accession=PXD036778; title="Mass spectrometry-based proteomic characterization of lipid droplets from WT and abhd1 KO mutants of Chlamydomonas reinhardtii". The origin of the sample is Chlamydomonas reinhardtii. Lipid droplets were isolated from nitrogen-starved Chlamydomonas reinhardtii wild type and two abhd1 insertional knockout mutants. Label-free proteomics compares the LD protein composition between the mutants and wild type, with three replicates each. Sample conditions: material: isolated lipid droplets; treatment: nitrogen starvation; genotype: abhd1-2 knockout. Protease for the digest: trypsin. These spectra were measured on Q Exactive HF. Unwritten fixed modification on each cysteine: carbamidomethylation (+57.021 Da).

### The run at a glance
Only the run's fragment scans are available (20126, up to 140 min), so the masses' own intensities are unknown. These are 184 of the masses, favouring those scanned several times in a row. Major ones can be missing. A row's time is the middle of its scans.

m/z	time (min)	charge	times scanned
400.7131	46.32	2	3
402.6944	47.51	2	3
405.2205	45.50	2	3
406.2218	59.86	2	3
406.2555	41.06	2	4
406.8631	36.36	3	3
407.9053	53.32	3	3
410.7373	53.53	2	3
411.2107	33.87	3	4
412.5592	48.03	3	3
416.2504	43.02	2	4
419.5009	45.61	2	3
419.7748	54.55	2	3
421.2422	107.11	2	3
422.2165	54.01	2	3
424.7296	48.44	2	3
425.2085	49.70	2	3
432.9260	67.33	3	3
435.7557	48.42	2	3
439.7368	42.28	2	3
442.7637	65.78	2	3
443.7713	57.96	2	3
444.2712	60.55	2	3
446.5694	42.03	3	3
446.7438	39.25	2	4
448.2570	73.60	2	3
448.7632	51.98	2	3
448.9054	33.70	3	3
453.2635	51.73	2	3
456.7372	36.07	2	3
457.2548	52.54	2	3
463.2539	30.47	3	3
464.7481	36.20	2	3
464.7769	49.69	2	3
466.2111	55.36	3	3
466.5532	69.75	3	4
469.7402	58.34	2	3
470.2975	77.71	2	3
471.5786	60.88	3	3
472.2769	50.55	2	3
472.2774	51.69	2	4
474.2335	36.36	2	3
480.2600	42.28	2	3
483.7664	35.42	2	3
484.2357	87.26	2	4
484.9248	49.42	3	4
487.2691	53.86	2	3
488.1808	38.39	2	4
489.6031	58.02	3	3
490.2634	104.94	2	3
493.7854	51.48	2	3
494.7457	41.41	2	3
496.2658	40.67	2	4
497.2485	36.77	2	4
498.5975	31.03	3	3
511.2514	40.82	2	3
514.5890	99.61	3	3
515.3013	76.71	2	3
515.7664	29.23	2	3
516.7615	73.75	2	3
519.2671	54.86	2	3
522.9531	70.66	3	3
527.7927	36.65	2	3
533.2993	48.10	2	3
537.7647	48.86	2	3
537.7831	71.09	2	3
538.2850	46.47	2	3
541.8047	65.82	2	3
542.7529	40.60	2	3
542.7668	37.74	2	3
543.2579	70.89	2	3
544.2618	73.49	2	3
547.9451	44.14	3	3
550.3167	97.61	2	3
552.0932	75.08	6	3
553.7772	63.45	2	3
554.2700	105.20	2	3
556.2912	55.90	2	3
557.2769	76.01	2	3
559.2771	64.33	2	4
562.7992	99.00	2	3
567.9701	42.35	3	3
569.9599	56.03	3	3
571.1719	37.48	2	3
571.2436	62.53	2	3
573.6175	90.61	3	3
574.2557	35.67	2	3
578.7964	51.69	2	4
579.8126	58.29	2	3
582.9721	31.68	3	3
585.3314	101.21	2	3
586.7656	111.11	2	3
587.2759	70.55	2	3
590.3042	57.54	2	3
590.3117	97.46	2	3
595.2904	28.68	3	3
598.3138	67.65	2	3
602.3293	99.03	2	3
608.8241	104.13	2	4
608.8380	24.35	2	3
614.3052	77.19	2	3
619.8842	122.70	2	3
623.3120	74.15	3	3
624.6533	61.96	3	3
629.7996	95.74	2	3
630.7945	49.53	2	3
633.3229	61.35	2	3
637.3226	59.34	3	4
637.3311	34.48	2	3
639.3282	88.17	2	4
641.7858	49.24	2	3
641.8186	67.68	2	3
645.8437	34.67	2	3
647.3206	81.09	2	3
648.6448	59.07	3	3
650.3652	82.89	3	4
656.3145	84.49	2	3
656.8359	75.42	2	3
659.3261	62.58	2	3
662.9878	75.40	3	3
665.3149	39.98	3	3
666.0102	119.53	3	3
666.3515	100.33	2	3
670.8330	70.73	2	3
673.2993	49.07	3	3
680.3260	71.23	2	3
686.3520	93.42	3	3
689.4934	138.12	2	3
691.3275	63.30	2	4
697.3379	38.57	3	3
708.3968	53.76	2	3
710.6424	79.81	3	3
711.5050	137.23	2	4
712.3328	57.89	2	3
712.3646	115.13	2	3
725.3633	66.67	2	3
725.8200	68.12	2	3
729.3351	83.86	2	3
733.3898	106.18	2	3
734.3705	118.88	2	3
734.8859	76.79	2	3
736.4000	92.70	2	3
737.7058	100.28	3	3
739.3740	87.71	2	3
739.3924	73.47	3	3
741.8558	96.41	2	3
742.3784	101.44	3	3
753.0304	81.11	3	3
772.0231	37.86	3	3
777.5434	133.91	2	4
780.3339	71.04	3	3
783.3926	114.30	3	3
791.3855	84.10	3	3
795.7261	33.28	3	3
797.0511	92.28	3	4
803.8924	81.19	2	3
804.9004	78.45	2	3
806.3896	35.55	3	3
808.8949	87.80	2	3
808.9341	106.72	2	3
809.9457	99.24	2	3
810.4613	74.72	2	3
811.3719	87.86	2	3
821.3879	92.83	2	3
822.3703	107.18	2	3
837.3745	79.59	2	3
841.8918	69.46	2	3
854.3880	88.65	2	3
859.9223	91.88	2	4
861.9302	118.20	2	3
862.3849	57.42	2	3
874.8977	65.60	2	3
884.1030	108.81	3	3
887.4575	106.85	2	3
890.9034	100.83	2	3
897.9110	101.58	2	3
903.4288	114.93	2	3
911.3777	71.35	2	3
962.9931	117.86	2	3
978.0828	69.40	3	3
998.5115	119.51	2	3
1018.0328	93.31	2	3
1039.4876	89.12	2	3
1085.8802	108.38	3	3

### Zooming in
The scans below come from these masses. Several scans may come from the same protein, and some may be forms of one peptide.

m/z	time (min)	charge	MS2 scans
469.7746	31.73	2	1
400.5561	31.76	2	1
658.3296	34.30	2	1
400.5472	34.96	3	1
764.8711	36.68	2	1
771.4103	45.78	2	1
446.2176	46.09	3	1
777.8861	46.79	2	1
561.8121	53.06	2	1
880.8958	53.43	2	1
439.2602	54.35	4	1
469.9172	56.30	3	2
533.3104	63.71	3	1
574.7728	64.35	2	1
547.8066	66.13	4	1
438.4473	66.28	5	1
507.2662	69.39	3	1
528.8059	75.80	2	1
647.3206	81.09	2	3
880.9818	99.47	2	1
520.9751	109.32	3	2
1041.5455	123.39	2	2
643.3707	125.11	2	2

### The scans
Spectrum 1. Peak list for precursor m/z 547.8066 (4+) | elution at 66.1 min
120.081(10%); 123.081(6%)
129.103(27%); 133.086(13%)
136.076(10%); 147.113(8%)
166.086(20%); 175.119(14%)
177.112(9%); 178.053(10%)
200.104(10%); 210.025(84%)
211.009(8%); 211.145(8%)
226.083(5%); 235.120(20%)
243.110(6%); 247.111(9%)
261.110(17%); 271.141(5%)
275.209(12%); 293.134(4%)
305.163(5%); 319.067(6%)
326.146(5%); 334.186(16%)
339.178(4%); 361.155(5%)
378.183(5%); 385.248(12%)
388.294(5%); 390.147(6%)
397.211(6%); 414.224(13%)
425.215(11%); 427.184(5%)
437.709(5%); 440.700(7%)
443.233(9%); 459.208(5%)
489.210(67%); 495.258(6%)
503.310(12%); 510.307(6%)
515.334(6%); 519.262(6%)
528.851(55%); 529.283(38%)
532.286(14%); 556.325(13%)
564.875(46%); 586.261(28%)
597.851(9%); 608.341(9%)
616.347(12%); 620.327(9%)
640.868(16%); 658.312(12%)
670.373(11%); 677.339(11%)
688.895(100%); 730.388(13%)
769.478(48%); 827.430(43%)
Matched peaks:
* 147.113 = y1 +K
* 275.209 = y2 +K
* 388.294 = y3 +L
* 688.895 = y12^2
* 247.111 = b2 +VM[Oxidation]
* 361.155 = b3 +N
* 489.210 = b4 +Q
* 586.261 = b5 +P
* 129.103 = y1-H2O
* 425.215 = b4-CH4SO
* 390.147 = internal-M[Oxidation]NQ
* 459.208 = internal-PHSH
* 120.081 = imm. F
Rank 1: VM[Oxidation]NQPLLPHSHAQFLALKK (prob. 0.90)
From: Phospholipid/glycerol acyltransferase domain-containing protein (CHLRE_05g248150v5, A0A2K3DS05)
Likely interfering peptide: GAAAVYAPDPNAGALER (3+, m/z 548.28): y1 175.119, b3 200.104, b4 271.141, y6 616.347, y7 730.388

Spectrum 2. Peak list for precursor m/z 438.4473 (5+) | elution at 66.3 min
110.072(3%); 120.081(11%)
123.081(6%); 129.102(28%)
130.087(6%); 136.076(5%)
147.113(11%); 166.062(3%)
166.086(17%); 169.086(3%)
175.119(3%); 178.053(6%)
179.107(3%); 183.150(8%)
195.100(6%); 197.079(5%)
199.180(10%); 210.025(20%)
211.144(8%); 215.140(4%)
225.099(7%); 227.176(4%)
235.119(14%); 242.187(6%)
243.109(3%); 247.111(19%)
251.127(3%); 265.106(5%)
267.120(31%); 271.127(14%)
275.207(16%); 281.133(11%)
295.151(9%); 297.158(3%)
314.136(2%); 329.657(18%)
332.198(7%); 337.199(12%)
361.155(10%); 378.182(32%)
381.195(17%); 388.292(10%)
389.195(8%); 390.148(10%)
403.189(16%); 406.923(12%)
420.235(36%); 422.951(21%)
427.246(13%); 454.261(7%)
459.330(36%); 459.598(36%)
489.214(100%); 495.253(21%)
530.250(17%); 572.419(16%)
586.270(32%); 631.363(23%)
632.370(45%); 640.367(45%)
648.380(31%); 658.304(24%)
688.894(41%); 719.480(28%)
Same neutral mass as scan 1, at another charge and at about the same time. Shared peaks include scan 1's b2, b3, b4, b5, y1, y2, y3 and y12^2.
Matched peaks:
* 147.113 = y1 +K
* 275.207 = y2 +K
* 388.292 = y3 +L
* 459.330 = y4 +A
* 572.419 = y5 +L
* 719.480 = y6 +F
* 640.367 = y11^2
* 427.246 = y11^3
* 688.894 = y12^2 +P
* 459.598 = y12^3
* 247.111 = b2 +VM[Oxidation]
* 361.155 = b3 +N
* 489.214 = b4 +Q
* 586.270 = b5 +P
* 129.102 = y1-H2O
* 130.087 = y1-NH3
* 631.363 = y11-H2O^2
* 297.158 = b3-CH4SO
* 183.150 = internal-PL-CO
* 199.180 = internal-LL-CO
* 211.144 = internal-PL
* 225.099 = internal-HS
* 227.176 = internal-LL
* 235.119 = internal-PH
* 242.187 = internal-LK
* 243.109 = internal-NQ
* 332.198 = internal-FLA
* 530.250 = internal-PHSHA
* 658.304 = internal-PHSHAQ
* 110.072 = imm. H
* 120.081 = imm. F
Rank 1: VM[Oxidation]NQPLLPHSHAQFLALKK (prob. 0.99)
From: Phospholipid/glycerol acyltransferase domain-containing protein (CHLRE_05g248150v5, A0A2K3DS05)

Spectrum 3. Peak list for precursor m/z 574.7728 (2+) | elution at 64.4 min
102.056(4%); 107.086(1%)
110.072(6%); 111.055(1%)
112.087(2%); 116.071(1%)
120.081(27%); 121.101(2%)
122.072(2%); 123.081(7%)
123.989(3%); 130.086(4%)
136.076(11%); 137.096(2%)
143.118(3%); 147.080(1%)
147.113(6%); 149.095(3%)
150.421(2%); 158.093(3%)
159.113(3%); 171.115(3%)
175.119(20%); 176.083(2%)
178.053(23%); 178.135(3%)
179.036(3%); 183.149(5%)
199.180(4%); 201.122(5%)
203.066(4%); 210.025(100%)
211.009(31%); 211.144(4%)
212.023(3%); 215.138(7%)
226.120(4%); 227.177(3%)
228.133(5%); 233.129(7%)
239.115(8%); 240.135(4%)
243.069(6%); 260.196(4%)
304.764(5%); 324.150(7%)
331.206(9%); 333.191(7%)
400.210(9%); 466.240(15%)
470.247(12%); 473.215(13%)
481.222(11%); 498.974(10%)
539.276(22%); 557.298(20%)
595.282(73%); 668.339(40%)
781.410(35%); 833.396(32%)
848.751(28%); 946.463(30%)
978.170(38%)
Matched peaks:
* 147.113 = y1 +K
* 333.191 = y2 +W
* 470.247 = y3 +H
* 833.396 = y6 +TFD
* 946.463 = y7 +I
* 203.066 = b2 +SD
* 130.086 = y1-NH3
* 110.072 = imm. H
* 120.081 = imm. F
Rank 1: SDITFDHWK (prob. 0.95)
From: Endonuclease/exonuclease/phosphatase domain-containing protein (CHLRE_17g733950v5, A0A2K3CR77)

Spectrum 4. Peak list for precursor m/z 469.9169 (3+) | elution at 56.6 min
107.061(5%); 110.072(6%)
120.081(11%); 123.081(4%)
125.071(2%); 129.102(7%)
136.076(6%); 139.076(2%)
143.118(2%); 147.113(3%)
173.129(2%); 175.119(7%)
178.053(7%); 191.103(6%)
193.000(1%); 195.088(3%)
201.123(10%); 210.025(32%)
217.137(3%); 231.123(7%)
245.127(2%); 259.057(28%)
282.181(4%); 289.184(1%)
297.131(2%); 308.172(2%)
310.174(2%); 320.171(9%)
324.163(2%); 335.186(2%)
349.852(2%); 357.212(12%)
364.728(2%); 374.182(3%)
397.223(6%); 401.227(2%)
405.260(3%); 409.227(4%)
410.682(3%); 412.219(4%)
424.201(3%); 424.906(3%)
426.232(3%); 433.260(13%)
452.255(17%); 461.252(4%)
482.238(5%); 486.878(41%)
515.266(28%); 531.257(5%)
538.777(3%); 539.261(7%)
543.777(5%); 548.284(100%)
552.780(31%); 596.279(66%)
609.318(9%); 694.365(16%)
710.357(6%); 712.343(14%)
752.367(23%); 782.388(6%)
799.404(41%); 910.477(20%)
Matched peaks:
* 191.103 = y2 +TA
* 320.171 = b2 +RY
* 433.260 = b3 +I
* 548.284 = b4 +D
* 782.388 = b6 +FS
* 910.477 = b7 +K
* 552.780 = b9^2 +HG
* 609.318 = b10^2 +L
* 531.257 = b4-NH3
* 515.266 = b8-H2O^2
* 543.777 = b9-H2O^2
* 405.260 = a3
* 308.172 = internal-HGL
* 110.072 = imm. H
* 120.081 = imm. F
* 136.076 = imm. Y
Rank 1: RYIDFSKHGLTA (prob. 0.99)
From: Phospholipid/glycerol acyltransferase domain-containing protein (CHLRE_05g248150v5, A0A2K3DS05)

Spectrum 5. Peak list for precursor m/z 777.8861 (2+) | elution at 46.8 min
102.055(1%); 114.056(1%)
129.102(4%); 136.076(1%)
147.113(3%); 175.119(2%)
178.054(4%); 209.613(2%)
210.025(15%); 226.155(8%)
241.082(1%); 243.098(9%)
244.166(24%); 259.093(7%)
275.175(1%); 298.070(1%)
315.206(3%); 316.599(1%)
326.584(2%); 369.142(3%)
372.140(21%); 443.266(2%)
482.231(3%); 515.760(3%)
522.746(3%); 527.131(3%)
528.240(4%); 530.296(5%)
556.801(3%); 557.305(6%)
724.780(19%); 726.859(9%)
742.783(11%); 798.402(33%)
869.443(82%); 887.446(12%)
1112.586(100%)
Matched peaks:
* 147.113 = y1 +K
* 244.166 = y2 +P
* 315.206 = y3 +A
* 443.266 = y5 +GA
* 530.296 = y6 +S
* 887.446 = y9 +DIE
* 1112.586 = y11 +PK
* 556.801 = y11^2
* 114.056 = b1 +[Acetyl]-A
* 243.098 = b2 +E
* 372.140 = b3 +E
* 129.102 = y1-H2O
* 226.155 = y2-H2O
* 869.443 = y9-H2O
* 241.082 = internal-EE-H2O
* 259.093 = internal-EE
* 102.055 = imm. E
Rank 1: [Acetyl]-AEEAPKDIESGAAPK (prob. 0.99)
From: Uncharacterized protein (CHLRE_13g584200v5, A8HU96)

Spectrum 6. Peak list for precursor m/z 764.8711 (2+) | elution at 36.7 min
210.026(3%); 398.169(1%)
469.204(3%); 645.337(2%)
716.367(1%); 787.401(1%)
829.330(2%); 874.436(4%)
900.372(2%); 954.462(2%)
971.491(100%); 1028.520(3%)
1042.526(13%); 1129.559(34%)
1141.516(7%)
Matched peaks:
* 645.337 = y7
* 716.367 = y8 +A
* 787.401 = y9 +A
* 874.436 = y10 +S
* 971.491 = y11 +P
* 1042.526 = y12 +A
* 1129.559 = y13 +S
* 954.462 = y11-NH3
* 469.204 = b6-H2O
Rank 1: AAEGASAPSAAAAAAADR (prob. 0.90)
From: RING-type domain-containing protein (CHLRE_10g453350v5, A0A2K3DBC3)

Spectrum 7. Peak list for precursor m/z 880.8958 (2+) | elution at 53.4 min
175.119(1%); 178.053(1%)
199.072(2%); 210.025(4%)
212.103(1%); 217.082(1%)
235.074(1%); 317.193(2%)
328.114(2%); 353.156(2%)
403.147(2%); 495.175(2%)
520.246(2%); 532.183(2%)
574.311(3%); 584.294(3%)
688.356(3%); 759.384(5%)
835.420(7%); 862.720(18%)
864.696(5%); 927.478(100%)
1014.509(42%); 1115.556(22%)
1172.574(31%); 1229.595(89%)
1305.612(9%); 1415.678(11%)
Matched peaks:
* 175.119 = y1 +R
* 317.193 = y3 +AA
* 574.311 = y5 +AW
* 688.356 = y6 +N
* 759.384 = y7 +A
* 927.478 = y9 +PA
* 1014.509 = y10 +S
* 1115.556 = y11 +T
* 1172.574 = y12 +G
* 1229.595 = y13 +G
* 1415.678 = y15 +GE
* 217.082 = b2 +DT
* 403.147 = b4 +EG
* 532.183 = b5 +E
* 199.072 = b2-H2O
* 328.114 = b3-H2O
Rank 1: DTEGEGGTSPAANAWAAR (prob. 0.99)
From: Endonuclease/exonuclease/phosphatase domain-containing protein (CHLRE_17g733950v5, A0A2K3CR77)

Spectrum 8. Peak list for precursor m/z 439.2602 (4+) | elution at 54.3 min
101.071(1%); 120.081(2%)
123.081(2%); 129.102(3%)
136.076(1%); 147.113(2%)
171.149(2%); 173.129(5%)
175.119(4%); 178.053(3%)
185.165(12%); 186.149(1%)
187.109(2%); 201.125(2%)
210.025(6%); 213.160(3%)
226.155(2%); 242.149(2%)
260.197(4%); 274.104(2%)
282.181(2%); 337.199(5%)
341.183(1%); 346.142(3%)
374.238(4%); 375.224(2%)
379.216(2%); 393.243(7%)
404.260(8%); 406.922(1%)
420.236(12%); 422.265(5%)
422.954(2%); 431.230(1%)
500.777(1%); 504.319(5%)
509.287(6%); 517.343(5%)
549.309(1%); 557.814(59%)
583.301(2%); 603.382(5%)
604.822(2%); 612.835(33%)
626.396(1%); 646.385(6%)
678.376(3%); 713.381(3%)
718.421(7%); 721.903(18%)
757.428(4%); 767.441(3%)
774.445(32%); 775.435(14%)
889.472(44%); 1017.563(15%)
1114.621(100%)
Matched peaks:
* 175.119 = y1 +R
* 404.260 = y3 +TK
* 517.343 = y4 +L
* 646.385 = y5 +E
* 774.445 = y6 +Q
* 889.472 = y7 +D
* 1017.563 = y8 +K
* 509.287 = y8^2
* 1114.621 = y9 +P
* 557.814 = y9^2
* 678.376 = y11^2 +LQ
* 721.903 = y12^2 +S
* 213.160 = b2 +LV
* 757.428 = y6-NH3
* 379.216 = y6-NH3^2
* 500.777 = y8-NH3^2
* 549.309 = y9-NH3^2
* 612.835 = y10-H2O^2
* 713.381 = y12-NH3^2
* 185.165 = a2
* 173.129 = internal-SL-CO
* 187.109 = internal-VS
* 201.125 = internal-SL
* 226.155 = internal-PK
* 242.149 = internal-LQ
* 341.183 = internal-PKD
* 101.071 = imm. Q
Rank 1: LVVSLQPKDQELTKR (prob. 0.99)
From: Peroxisomal biogenesis factor 11 (CHLRE_12g540500v5, A0A2K3D6X8)

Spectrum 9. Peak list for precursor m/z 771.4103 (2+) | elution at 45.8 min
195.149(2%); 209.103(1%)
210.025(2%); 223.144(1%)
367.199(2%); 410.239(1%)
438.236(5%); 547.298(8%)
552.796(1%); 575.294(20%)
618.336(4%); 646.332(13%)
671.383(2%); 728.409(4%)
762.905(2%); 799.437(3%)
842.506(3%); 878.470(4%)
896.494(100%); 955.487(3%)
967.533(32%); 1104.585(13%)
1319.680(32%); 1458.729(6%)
Matched peaks:
* 646.332 = y5
* 671.383 = b6
* 799.437 = b7 +Q
* 896.494 = b8 +P
* 878.470 = b8-H2O
* 547.298 = b10-H2O^2
* 762.905 = precursor-NH3^2
Rank 1: RSVEAKQPQSQQR (prob. 0.75)
From: Protein kinase domain-containing protein (CHLRE_09g402478v5, A0A2K3DF38), if the peptide is right

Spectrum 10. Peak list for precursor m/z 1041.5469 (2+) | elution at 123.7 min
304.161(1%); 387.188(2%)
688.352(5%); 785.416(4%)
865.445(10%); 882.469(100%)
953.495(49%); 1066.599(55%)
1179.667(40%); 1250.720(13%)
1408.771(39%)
Matched peaks:
* 304.161 = y2 +ER
* 688.352 = y6
* 785.416 = y7 +P
* 882.469 = y8 +P
* 953.495 = y9 +A
* 1066.599 = y10 +L
* 1179.667 = y11 +I
* 1250.720 = y12 +A
* 1408.771 = y14 +GT
* 387.188 = b4
* 865.445 = y8-NH3
Rank 1: VTADWTGTAILAPPGVVEER (prob. 0.99)
From: Phospholipid/glycerol acyltransferase domain-containing protein (CHLRE_05g248150v5, A0A2K3DS05)

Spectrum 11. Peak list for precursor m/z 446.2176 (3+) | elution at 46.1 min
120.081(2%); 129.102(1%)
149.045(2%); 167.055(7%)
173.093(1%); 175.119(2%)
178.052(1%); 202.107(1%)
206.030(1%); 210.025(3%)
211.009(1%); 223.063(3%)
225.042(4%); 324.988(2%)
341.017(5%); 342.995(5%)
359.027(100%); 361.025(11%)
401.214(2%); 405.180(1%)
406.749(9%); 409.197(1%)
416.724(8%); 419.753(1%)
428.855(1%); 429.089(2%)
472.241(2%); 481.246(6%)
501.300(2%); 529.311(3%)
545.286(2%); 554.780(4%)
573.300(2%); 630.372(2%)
Matched peaks:
* 175.119 = y1 +R
* 401.214 = y3 +PE
* 416.724 = y7^2
* 481.246 = y8^2 +E
* 554.780 = y9^2 +F
* 472.241 = y8-H2O^2
* 120.081 = imm. F
Rank 1: NNFEGAFRPER (prob. 0.90)
From: Uncharacterized protein (CHLRE_10g426600v5, A8IC26)

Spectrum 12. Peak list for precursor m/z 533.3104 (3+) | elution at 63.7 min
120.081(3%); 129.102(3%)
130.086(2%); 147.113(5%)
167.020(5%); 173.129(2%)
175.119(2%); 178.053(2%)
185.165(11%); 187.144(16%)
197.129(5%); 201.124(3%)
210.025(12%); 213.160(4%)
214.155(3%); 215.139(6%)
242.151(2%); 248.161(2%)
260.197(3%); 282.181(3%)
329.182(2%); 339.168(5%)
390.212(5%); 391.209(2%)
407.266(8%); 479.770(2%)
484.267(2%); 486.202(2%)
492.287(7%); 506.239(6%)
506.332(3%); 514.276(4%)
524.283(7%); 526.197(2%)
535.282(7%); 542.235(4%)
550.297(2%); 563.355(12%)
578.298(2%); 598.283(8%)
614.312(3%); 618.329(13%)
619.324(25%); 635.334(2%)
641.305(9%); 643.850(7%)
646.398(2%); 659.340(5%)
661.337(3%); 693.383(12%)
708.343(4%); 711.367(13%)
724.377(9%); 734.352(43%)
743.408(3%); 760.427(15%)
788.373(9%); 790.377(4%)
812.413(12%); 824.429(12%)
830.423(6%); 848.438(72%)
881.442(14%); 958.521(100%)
Relative to scan 8, this peptide measures about 156.10 Da lighter. Recurring here: that scan's b2. Shifted by that mass, divided by the ion's charge: that scan's y3 to 248.161 (y2 here), y9 to 958.521 (y8 here), y9^2 to 479.770 (y8^2 here), y12^2 to 643.850 (y11^2 here).
Matched peaks:
* 147.113 = y1 +K
* 248.161 = y2 +T
* 958.521 = y8
* 479.770 = y8^2
* 643.850 = y11^2 +SLQ
* 693.383 = y12^2 +V
* 213.160 = b2 +LV
* 129.102 = y1-H2O
* 130.086 = y1-NH3
* 535.282 = y9-NH3^2
* 635.334 = y11-NH3^2
* 185.165 = a2
* 329.182 = internal-SLQ
* 598.283 = internal-PKDQE
* 711.367 = internal-PKDQEL
Rank 1: LVVSLQPKDQELTK (prob. 0.90)
From: Peroxisomal biogenesis factor 11 (CHLRE_12g540500v5, A0A2K3D6X8)

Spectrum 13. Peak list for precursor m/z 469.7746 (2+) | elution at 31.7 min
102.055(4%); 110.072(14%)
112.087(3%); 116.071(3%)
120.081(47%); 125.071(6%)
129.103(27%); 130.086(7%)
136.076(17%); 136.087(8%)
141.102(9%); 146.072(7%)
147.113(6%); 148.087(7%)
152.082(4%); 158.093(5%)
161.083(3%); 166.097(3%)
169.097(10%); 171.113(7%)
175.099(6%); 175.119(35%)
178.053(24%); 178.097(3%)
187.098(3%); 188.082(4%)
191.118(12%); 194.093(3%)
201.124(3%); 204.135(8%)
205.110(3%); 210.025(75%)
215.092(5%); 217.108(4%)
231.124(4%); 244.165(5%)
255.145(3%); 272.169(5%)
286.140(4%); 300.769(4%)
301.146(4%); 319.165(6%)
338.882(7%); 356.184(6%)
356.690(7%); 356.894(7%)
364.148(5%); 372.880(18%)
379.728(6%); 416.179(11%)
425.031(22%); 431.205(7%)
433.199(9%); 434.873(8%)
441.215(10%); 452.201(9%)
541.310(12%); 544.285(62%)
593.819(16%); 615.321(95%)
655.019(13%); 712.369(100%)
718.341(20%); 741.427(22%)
Matched peaks:
* 175.119 = y1 +R
* 272.169 = y2 +P
* 544.285 = y6
* 615.321 = y7 +A
* 712.369 = y8 +P
* 356.690 = y8^2
* 158.093 = y1-NH3
* 255.145 = y2-NH3
* 112.087 = imm. R-NH3
Rank 1: LLPASAGGPR (prob. 0.95)
From: Uncharacterized protein (CHLRE_10g426600v5, A8IC26)

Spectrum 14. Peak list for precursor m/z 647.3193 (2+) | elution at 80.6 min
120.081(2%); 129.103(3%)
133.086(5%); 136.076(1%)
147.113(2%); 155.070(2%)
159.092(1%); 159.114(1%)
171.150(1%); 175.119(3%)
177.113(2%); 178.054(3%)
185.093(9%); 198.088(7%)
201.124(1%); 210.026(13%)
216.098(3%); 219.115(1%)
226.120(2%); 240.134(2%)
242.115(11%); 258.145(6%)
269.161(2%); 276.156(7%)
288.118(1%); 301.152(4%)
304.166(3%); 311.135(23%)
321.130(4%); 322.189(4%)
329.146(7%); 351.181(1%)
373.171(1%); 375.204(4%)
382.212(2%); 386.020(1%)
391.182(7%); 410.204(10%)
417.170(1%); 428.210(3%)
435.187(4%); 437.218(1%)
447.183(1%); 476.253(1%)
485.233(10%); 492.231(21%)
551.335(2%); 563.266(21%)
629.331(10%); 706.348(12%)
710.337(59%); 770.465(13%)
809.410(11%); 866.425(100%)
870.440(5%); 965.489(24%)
Matched peaks:
* 147.113 = y1 +K
* 276.156 = y2 +E
* 391.182 = y3 +D
* 492.231 = y4 +T
* 563.266 = y5 +A
* 710.337 = y6 +F
* 809.410 = y7 +V
* 866.425 = y8 +G
* 965.489 = y9 +V
* 185.093 = b2 +[Acetyl]-AA
* 242.115 = b3 +G
* 329.146 = b4 +S
* 428.210 = b5 +V
* 485.233 = b6 +G
* 129.103 = y1-H2O
* 258.145 = y2-H2O
* 373.171 = y3-H2O
* 311.135 = b4-H2O
* 410.204 = b5-H2O
* 301.152 = a4
* 198.088 = internal-AGS-H2O
* 216.098 = internal-AGS
* 219.115 = internal-FA
* 288.118 = internal-ATD
* 304.166 = internal-GVF
* 375.204 = internal-GVFA
* 435.187 = internal-FATD
* 120.081 = imm. F
Rank 1: [Acetyl]-AAGSVGVFATDEK (prob. 0.99)
From: Glutamine synthetase cytosolic isozyme (GLN1, Q42688)

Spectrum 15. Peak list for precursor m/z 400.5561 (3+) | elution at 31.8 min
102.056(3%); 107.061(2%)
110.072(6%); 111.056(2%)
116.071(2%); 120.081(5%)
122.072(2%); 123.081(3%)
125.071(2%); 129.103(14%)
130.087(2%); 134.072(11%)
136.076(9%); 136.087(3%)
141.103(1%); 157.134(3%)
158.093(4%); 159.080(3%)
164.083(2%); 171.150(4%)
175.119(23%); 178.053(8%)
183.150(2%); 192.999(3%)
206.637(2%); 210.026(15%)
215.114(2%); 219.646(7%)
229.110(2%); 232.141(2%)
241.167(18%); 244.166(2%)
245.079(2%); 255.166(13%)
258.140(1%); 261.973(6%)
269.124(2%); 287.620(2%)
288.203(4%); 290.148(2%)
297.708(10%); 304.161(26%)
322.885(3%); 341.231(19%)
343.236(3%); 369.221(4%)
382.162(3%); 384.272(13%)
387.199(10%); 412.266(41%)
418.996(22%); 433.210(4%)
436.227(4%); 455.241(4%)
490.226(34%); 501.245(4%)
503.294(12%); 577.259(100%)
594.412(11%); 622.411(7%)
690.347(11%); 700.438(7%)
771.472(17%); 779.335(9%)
Matched peaks: nothing assigned
Rank 1: not identified

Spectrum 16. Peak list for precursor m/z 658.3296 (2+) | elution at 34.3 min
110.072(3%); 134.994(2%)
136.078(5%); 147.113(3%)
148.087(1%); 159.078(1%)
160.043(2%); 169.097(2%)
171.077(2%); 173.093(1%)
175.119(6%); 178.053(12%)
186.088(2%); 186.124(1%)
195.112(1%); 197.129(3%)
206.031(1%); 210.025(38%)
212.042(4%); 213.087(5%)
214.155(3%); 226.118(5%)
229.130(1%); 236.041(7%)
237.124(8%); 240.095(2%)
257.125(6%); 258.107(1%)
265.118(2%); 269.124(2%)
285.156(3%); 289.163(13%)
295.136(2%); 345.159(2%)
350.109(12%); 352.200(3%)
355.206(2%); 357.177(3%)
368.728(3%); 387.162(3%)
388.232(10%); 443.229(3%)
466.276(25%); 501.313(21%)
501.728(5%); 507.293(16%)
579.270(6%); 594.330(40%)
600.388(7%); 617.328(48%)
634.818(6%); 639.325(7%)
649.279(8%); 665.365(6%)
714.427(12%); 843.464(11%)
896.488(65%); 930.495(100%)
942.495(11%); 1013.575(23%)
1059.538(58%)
Matched peaks:
* 175.119 = y1 +R
* 289.163 = y3 +GG
* 388.232 = y4 +V
* 501.313 = y5 +I
* 600.388 = y6 +V
* 714.427 = y7 +N
* 843.464 = y8 +E
* 930.495 = y9 +S
* 1059.538 = y10 +E
* 257.125 = b3 +AGQ
* 240.095 = b3-NH3
* 229.130 = a3
Rank 1: AGQESENVIVGGR (prob. 0.90)
From: DUF3119 family protein (CHLRE_07g323600v5, A8I7F2)

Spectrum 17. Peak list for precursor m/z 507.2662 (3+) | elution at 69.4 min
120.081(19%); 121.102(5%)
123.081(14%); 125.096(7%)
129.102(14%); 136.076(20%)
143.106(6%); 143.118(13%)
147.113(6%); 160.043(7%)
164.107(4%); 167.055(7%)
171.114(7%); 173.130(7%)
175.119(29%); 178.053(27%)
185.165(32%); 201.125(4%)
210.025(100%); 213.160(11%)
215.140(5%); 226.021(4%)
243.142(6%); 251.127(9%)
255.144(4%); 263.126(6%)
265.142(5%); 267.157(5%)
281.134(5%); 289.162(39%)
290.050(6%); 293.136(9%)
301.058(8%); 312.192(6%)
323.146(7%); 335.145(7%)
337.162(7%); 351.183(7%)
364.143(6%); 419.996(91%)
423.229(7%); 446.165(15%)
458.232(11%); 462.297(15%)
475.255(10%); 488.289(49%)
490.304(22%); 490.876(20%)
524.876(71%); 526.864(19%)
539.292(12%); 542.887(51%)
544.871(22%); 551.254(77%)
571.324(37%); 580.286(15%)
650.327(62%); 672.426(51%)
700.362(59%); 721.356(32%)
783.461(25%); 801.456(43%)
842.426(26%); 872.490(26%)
Matched peaks:
* 175.119 = y1 +R
* 289.162 = y2 +N
* 551.254 = y4 +FD
* 650.327 = y5 +V
* 721.356 = y6 +A
* 243.142 = b3 +GGK
* 458.232 = b6 +SAG
* 571.324 = b7 +L
* 700.362 = b8 +E
* 120.081 = imm. F
Rank 1: GGKSAGLEVAVFDNR (prob. 0.99)
From: AB hydrolase-1 domain-containing protein (CHLRE_11g481250v5, A0A2K3D8Q3)

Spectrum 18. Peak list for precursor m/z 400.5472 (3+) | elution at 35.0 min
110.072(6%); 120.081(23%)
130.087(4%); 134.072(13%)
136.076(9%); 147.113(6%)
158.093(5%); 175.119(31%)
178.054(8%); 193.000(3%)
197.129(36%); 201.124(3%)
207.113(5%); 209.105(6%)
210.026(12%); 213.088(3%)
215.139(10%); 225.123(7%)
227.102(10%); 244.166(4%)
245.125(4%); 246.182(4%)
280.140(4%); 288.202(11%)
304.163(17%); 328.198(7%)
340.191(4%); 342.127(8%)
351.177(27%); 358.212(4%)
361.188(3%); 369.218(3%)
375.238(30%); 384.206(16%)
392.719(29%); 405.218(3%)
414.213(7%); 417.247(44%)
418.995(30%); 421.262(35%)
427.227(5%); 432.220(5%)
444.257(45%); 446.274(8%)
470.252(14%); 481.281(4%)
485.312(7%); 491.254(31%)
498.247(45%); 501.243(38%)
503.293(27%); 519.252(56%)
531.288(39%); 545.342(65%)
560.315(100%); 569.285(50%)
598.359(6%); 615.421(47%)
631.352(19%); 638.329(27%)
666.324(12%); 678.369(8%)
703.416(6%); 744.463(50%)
Matched peaks:
* 175.119 = y1 +R
* 288.202 = y2 +L
* 375.238 = y3 +S
* 446.274 = y4 +A
* 503.293 = y5 +G
* 560.315 = y6 +G
* 631.352 = y7 +A
* 209.105 = b2 +HA
* 280.140 = b3 +A
* 351.177 = b4 +A
* 498.247 = b5 +F
* 569.285 = b6 +A
* 158.093 = y1-NH3
* 358.212 = y3-NH3
* 470.252 = a5
* 361.188 = internal-AAAF
* 110.072 = imm. H
* 120.081 = imm. F
Rank 1: HAAAFAAGGASLR (prob. 0.99)
From: Uncharacterized protein (CHLRE_16g673505v5, A8J3C5)

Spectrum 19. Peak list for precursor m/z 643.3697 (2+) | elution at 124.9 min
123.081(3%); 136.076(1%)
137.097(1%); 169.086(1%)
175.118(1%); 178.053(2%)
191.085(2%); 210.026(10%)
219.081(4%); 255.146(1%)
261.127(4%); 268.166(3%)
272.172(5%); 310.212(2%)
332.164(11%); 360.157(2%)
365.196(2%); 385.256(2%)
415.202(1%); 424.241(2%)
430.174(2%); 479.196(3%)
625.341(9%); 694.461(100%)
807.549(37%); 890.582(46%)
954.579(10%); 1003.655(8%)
Matched peaks:
* 175.118 = y1 +R
* 272.172 = y2 +P
* 385.256 = y3 +I
* 694.461 = y6 +PLV
* 807.549 = y7 +L
* 954.579 = y8 +M[Oxidation]
* 219.081 = b2 +M[Oxidation]A
* 332.164 = b3 +I
* 479.196 = b4 +M[Oxidation]
* 255.146 = y2-NH3
* 890.582 = y8-CH4SO
* 268.166 = b3-CH4SO
* 415.202 = b4-CH4SO
* 625.341 = b6-CH4SO
* 191.085 = a2
* 261.127 = internal-IM[Oxidation]
* 310.212 = internal-PLV
Rank 1: M[Oxidation]AIM[Oxidation]LPLVIPR (prob. 0.99)
From: Phospholipid/glycerol acyltransferase domain-containing protein (CHLRE_05g248150v5, A0A2K3DS05)

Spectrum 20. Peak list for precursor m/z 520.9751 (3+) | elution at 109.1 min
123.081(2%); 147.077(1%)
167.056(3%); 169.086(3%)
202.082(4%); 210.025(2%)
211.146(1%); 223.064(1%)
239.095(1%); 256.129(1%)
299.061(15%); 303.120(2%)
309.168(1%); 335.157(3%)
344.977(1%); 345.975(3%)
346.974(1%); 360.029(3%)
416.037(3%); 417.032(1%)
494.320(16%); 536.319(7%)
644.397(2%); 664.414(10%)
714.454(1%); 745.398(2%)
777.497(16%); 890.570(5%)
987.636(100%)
Matched peaks:
* 536.319 = y4
* 664.414 = y5 +K
* 777.497 = y6 +L
* 987.636 = y8 +PI
* 494.320 = y8^2
* 644.397 = y11^2 +SNV
* 256.129 = b3-H2O
* 147.077 = a2
* 202.082 = internal-SN
* 211.146 = internal-PI
* 714.454 = internal-PILKYV
Rank 1: SSVSNVPILKYVVR (prob. 0.90)
From: Phospholipid/glycerol acyltransferase domain-containing protein (CHLRE_05g248150v5, A0A2K3DS05)

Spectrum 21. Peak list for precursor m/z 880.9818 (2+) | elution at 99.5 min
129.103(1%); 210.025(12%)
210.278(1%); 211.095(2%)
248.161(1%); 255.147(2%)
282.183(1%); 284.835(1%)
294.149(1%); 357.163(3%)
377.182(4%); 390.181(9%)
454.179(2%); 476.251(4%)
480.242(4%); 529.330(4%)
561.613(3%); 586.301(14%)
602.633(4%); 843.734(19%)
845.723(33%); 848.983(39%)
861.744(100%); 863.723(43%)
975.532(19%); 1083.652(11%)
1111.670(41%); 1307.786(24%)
Matched peaks:
* 294.149 = y2 +M[Oxidation]K
* 454.179 = y3 +C
* 377.182 = b4
* 476.251 = b5 +V
* 1111.670 = b11
* 1307.786 = b13 +PV
* 129.103 = y1-H2O
* 390.181 = y3-CH4SO
* 586.301 = y5-CH4SO
* 848.983 = precursor-CH4SO^2
Rank 1: TGAFVLGRPVLPVCM[Oxidation]K (prob. 0.90)
From: Phospholipid/glycerol acyltransferase domain-containing protein (CHLRE_05g248150v5, A0A2K3DS05)

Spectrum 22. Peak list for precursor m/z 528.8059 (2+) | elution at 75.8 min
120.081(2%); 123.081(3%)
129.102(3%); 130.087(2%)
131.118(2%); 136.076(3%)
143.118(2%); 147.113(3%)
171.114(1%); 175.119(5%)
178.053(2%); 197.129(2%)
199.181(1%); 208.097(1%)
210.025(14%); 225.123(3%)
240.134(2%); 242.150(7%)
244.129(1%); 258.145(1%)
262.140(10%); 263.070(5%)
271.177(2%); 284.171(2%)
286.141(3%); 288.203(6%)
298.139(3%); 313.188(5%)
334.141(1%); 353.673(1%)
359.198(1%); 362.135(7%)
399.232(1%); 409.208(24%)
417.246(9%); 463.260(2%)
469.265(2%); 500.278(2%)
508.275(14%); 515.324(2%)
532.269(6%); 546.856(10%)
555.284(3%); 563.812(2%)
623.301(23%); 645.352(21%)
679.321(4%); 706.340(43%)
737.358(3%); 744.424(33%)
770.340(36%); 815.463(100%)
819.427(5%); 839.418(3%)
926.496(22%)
Matched peaks:
* 175.119 = y1 +R
* 288.203 = y2 +L
* 417.246 = y3 +E
* 532.269 = y4 +D
* 645.352 = y5 +I
* 744.424 = y6 +V
* 815.463 = y7 +A
* 242.150 = b2 +LQ
* 313.188 = b3 +A
* 271.177 = y2-NH3
* 399.232 = y3-H2O
* 926.496 = y8-NH3
* 463.260 = y8-H2O^2
* 225.123 = b2-NH3
* 143.118 = internal-AV-CO
* 171.114 = internal-AV
Rank 1: LQAVIDELR (prob. 0.99)
From: Endonuclease/exonuclease/phosphatase domain-containing protein (CHLRE_17g733950v5, A0A2K3CR77)
Likely interfering peptide: DGIM[Oxidation]DVFDK (2+, m/z 528.24): y1 147.113, y2 262.140, b3 286.141, y3 409.208, y4 508.275, y5 623.301, y6 770.340

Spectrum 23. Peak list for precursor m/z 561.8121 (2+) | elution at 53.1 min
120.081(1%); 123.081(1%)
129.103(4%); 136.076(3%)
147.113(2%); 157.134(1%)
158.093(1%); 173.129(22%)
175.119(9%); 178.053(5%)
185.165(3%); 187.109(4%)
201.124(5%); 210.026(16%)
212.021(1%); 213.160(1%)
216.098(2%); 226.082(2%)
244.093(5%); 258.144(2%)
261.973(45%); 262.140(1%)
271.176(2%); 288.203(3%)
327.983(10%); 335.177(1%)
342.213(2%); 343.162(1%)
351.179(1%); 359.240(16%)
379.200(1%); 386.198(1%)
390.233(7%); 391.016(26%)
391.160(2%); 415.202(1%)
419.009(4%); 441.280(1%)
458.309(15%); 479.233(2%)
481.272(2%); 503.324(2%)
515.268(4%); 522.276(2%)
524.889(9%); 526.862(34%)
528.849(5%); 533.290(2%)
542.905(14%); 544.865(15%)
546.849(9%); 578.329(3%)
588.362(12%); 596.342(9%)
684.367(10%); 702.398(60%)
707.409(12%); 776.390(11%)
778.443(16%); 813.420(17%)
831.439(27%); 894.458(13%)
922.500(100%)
Matched peaks:
* 147.113 = y1 +K
* 262.140 = y2 +D
* 390.233 = y3 +K
* 503.324 = y4 +L
* 707.409 = y6 +FG
* 778.443 = y7 +A
* 922.500 = y9 +GS
* 201.124 = b2 +SI
* 258.144 = b3 +G
* 129.103 = y1-H2O
* 173.129 = a2
* 216.098 = internal-GSA
* 120.081 = imm. F
Rank 1: SIGSAFGLKDK (prob. 0.99)
From: Uncharacterized protein (CHLRE_17g722750v5, A8J6H7)

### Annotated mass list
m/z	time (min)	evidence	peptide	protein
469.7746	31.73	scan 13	LLPASAGGPR	Uncharacterized protein (A8IC26)
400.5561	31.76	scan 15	unassigned	-
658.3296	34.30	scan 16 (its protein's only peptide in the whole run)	AGQESENVIVGGR	DUF3119 family protein (A8I7F2) (rests on one peptide)
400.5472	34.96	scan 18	HAAAFAAGGASLR	Uncharacterized protein (A8J3C5)
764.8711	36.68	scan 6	AAEGASAPSAAAAAAADR	RING-type domain-containing protein (A0A2K3DBC3)
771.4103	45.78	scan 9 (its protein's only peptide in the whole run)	RSVEAKQPQSQQR (uncertain)	Protein kinase domain-containing protein (A0A2K3DF38), if the peptide is right (rests on one peptide)
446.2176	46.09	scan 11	NNFEGAFRPER	Uncharacterized protein (A8IC26)
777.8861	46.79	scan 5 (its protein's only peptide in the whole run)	[Acetyl]-AEEAPKDIESGAAPK	Uncharacterized protein (A8HU96) (rests on one peptide)
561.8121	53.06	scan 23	SIGSAFGLKDK	Uncharacterized protein (A8J6H7)
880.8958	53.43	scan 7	DTEGEGGTSPAANAWAAR	Endonuclease/exonuclease/phosphatase domain-containing protein (A0A2K3CR77)
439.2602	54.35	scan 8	LVVSLQPKDQELTKR	Peroxisomal biogenesis factor 11 (A0A2K3D6X8)
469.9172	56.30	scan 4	RYIDFSKHGLTA	Phospholipid/glycerol acyltransferase domain-containing protein (A0A2K3DS05)
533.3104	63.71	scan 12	LVVSLQPKDQELTK	Peroxisomal biogenesis factor 11 (A0A2K3D6X8)
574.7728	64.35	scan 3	SDITFDHWK	Endonuclease/exonuclease/phosphatase domain-containing protein (A0A2K3CR77)
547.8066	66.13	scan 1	VM[Oxidation]NQPLLPHSHAQFLALKK	Phospholipid/glycerol acyltransferase domain-containing protein (A0A2K3DS05)
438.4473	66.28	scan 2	VM[Oxidation]NQPLLPHSHAQFLALKK	Phospholipid/glycerol acyltransferase domain-containing protein (A0A2K3DS05)
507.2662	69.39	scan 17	GGKSAGLEVAVFDNR	AB hydrolase-1 domain-containing protein (A0A2K3D8Q3)
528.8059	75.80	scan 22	LQAVIDELR	Endonuclease/exonuclease/phosphatase domain-containing protein (A0A2K3CR77)
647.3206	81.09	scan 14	[Acetyl]-AAGSVGVFATDEK	GLN1
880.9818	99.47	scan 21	TGAFVLGRPVLPVCM[Oxidation]K	Phospholipid/glycerol acyltransferase domain-containing protein (A0A2K3DS05)
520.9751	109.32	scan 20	SSVSNVPILKYVVR	Phospholipid/glycerol acyltransferase domain-containing protein (A0A2K3DS05)
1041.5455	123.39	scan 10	VTADWTGTAILAPPGVVEER	Phospholipid/glycerol acyltransferase domain-containing protein (A0A2K3DS05)
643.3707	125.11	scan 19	M[Oxidation]AIM[Oxidation]LPLVIPR	Phospholipid/glycerol acyltransferase domain-containing protein (A0A2K3DS05)

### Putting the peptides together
- Scans 1, 2, 4, 10, 19, 20 and 21: 6 peptides of Phospholipid/glycerol acyltransferase domain-containing protein (CHLRE_05g248150v5, A0A2K3DS05). These scans cover residues 40-50, 147-160, 240-255, 318-336 and 339-370 of its 370 residues.
- Scans 3, 7 and 22: 3 peptides of Endonuclease/exonuclease/phosphatase domain-containing protein (CHLRE_17g733950v5, A0A2K3CR77). These scans cover residues 59-67, 309-326 and 350-358 of its 406 residues.
- Scans 8 and 12: 2 peptides of Peroxisomal biogenesis factor 11 (CHLRE_12g540500v5, A0A2K3D6X8). These scans cover residues 35-49 of its 237 residues.
- Scans 11 and 13: 2 peptides of Uncharacterized protein (CHLRE_10g426600v5, A8IC26). These scans cover residues 374-383 and 433-443 of its 518 residues.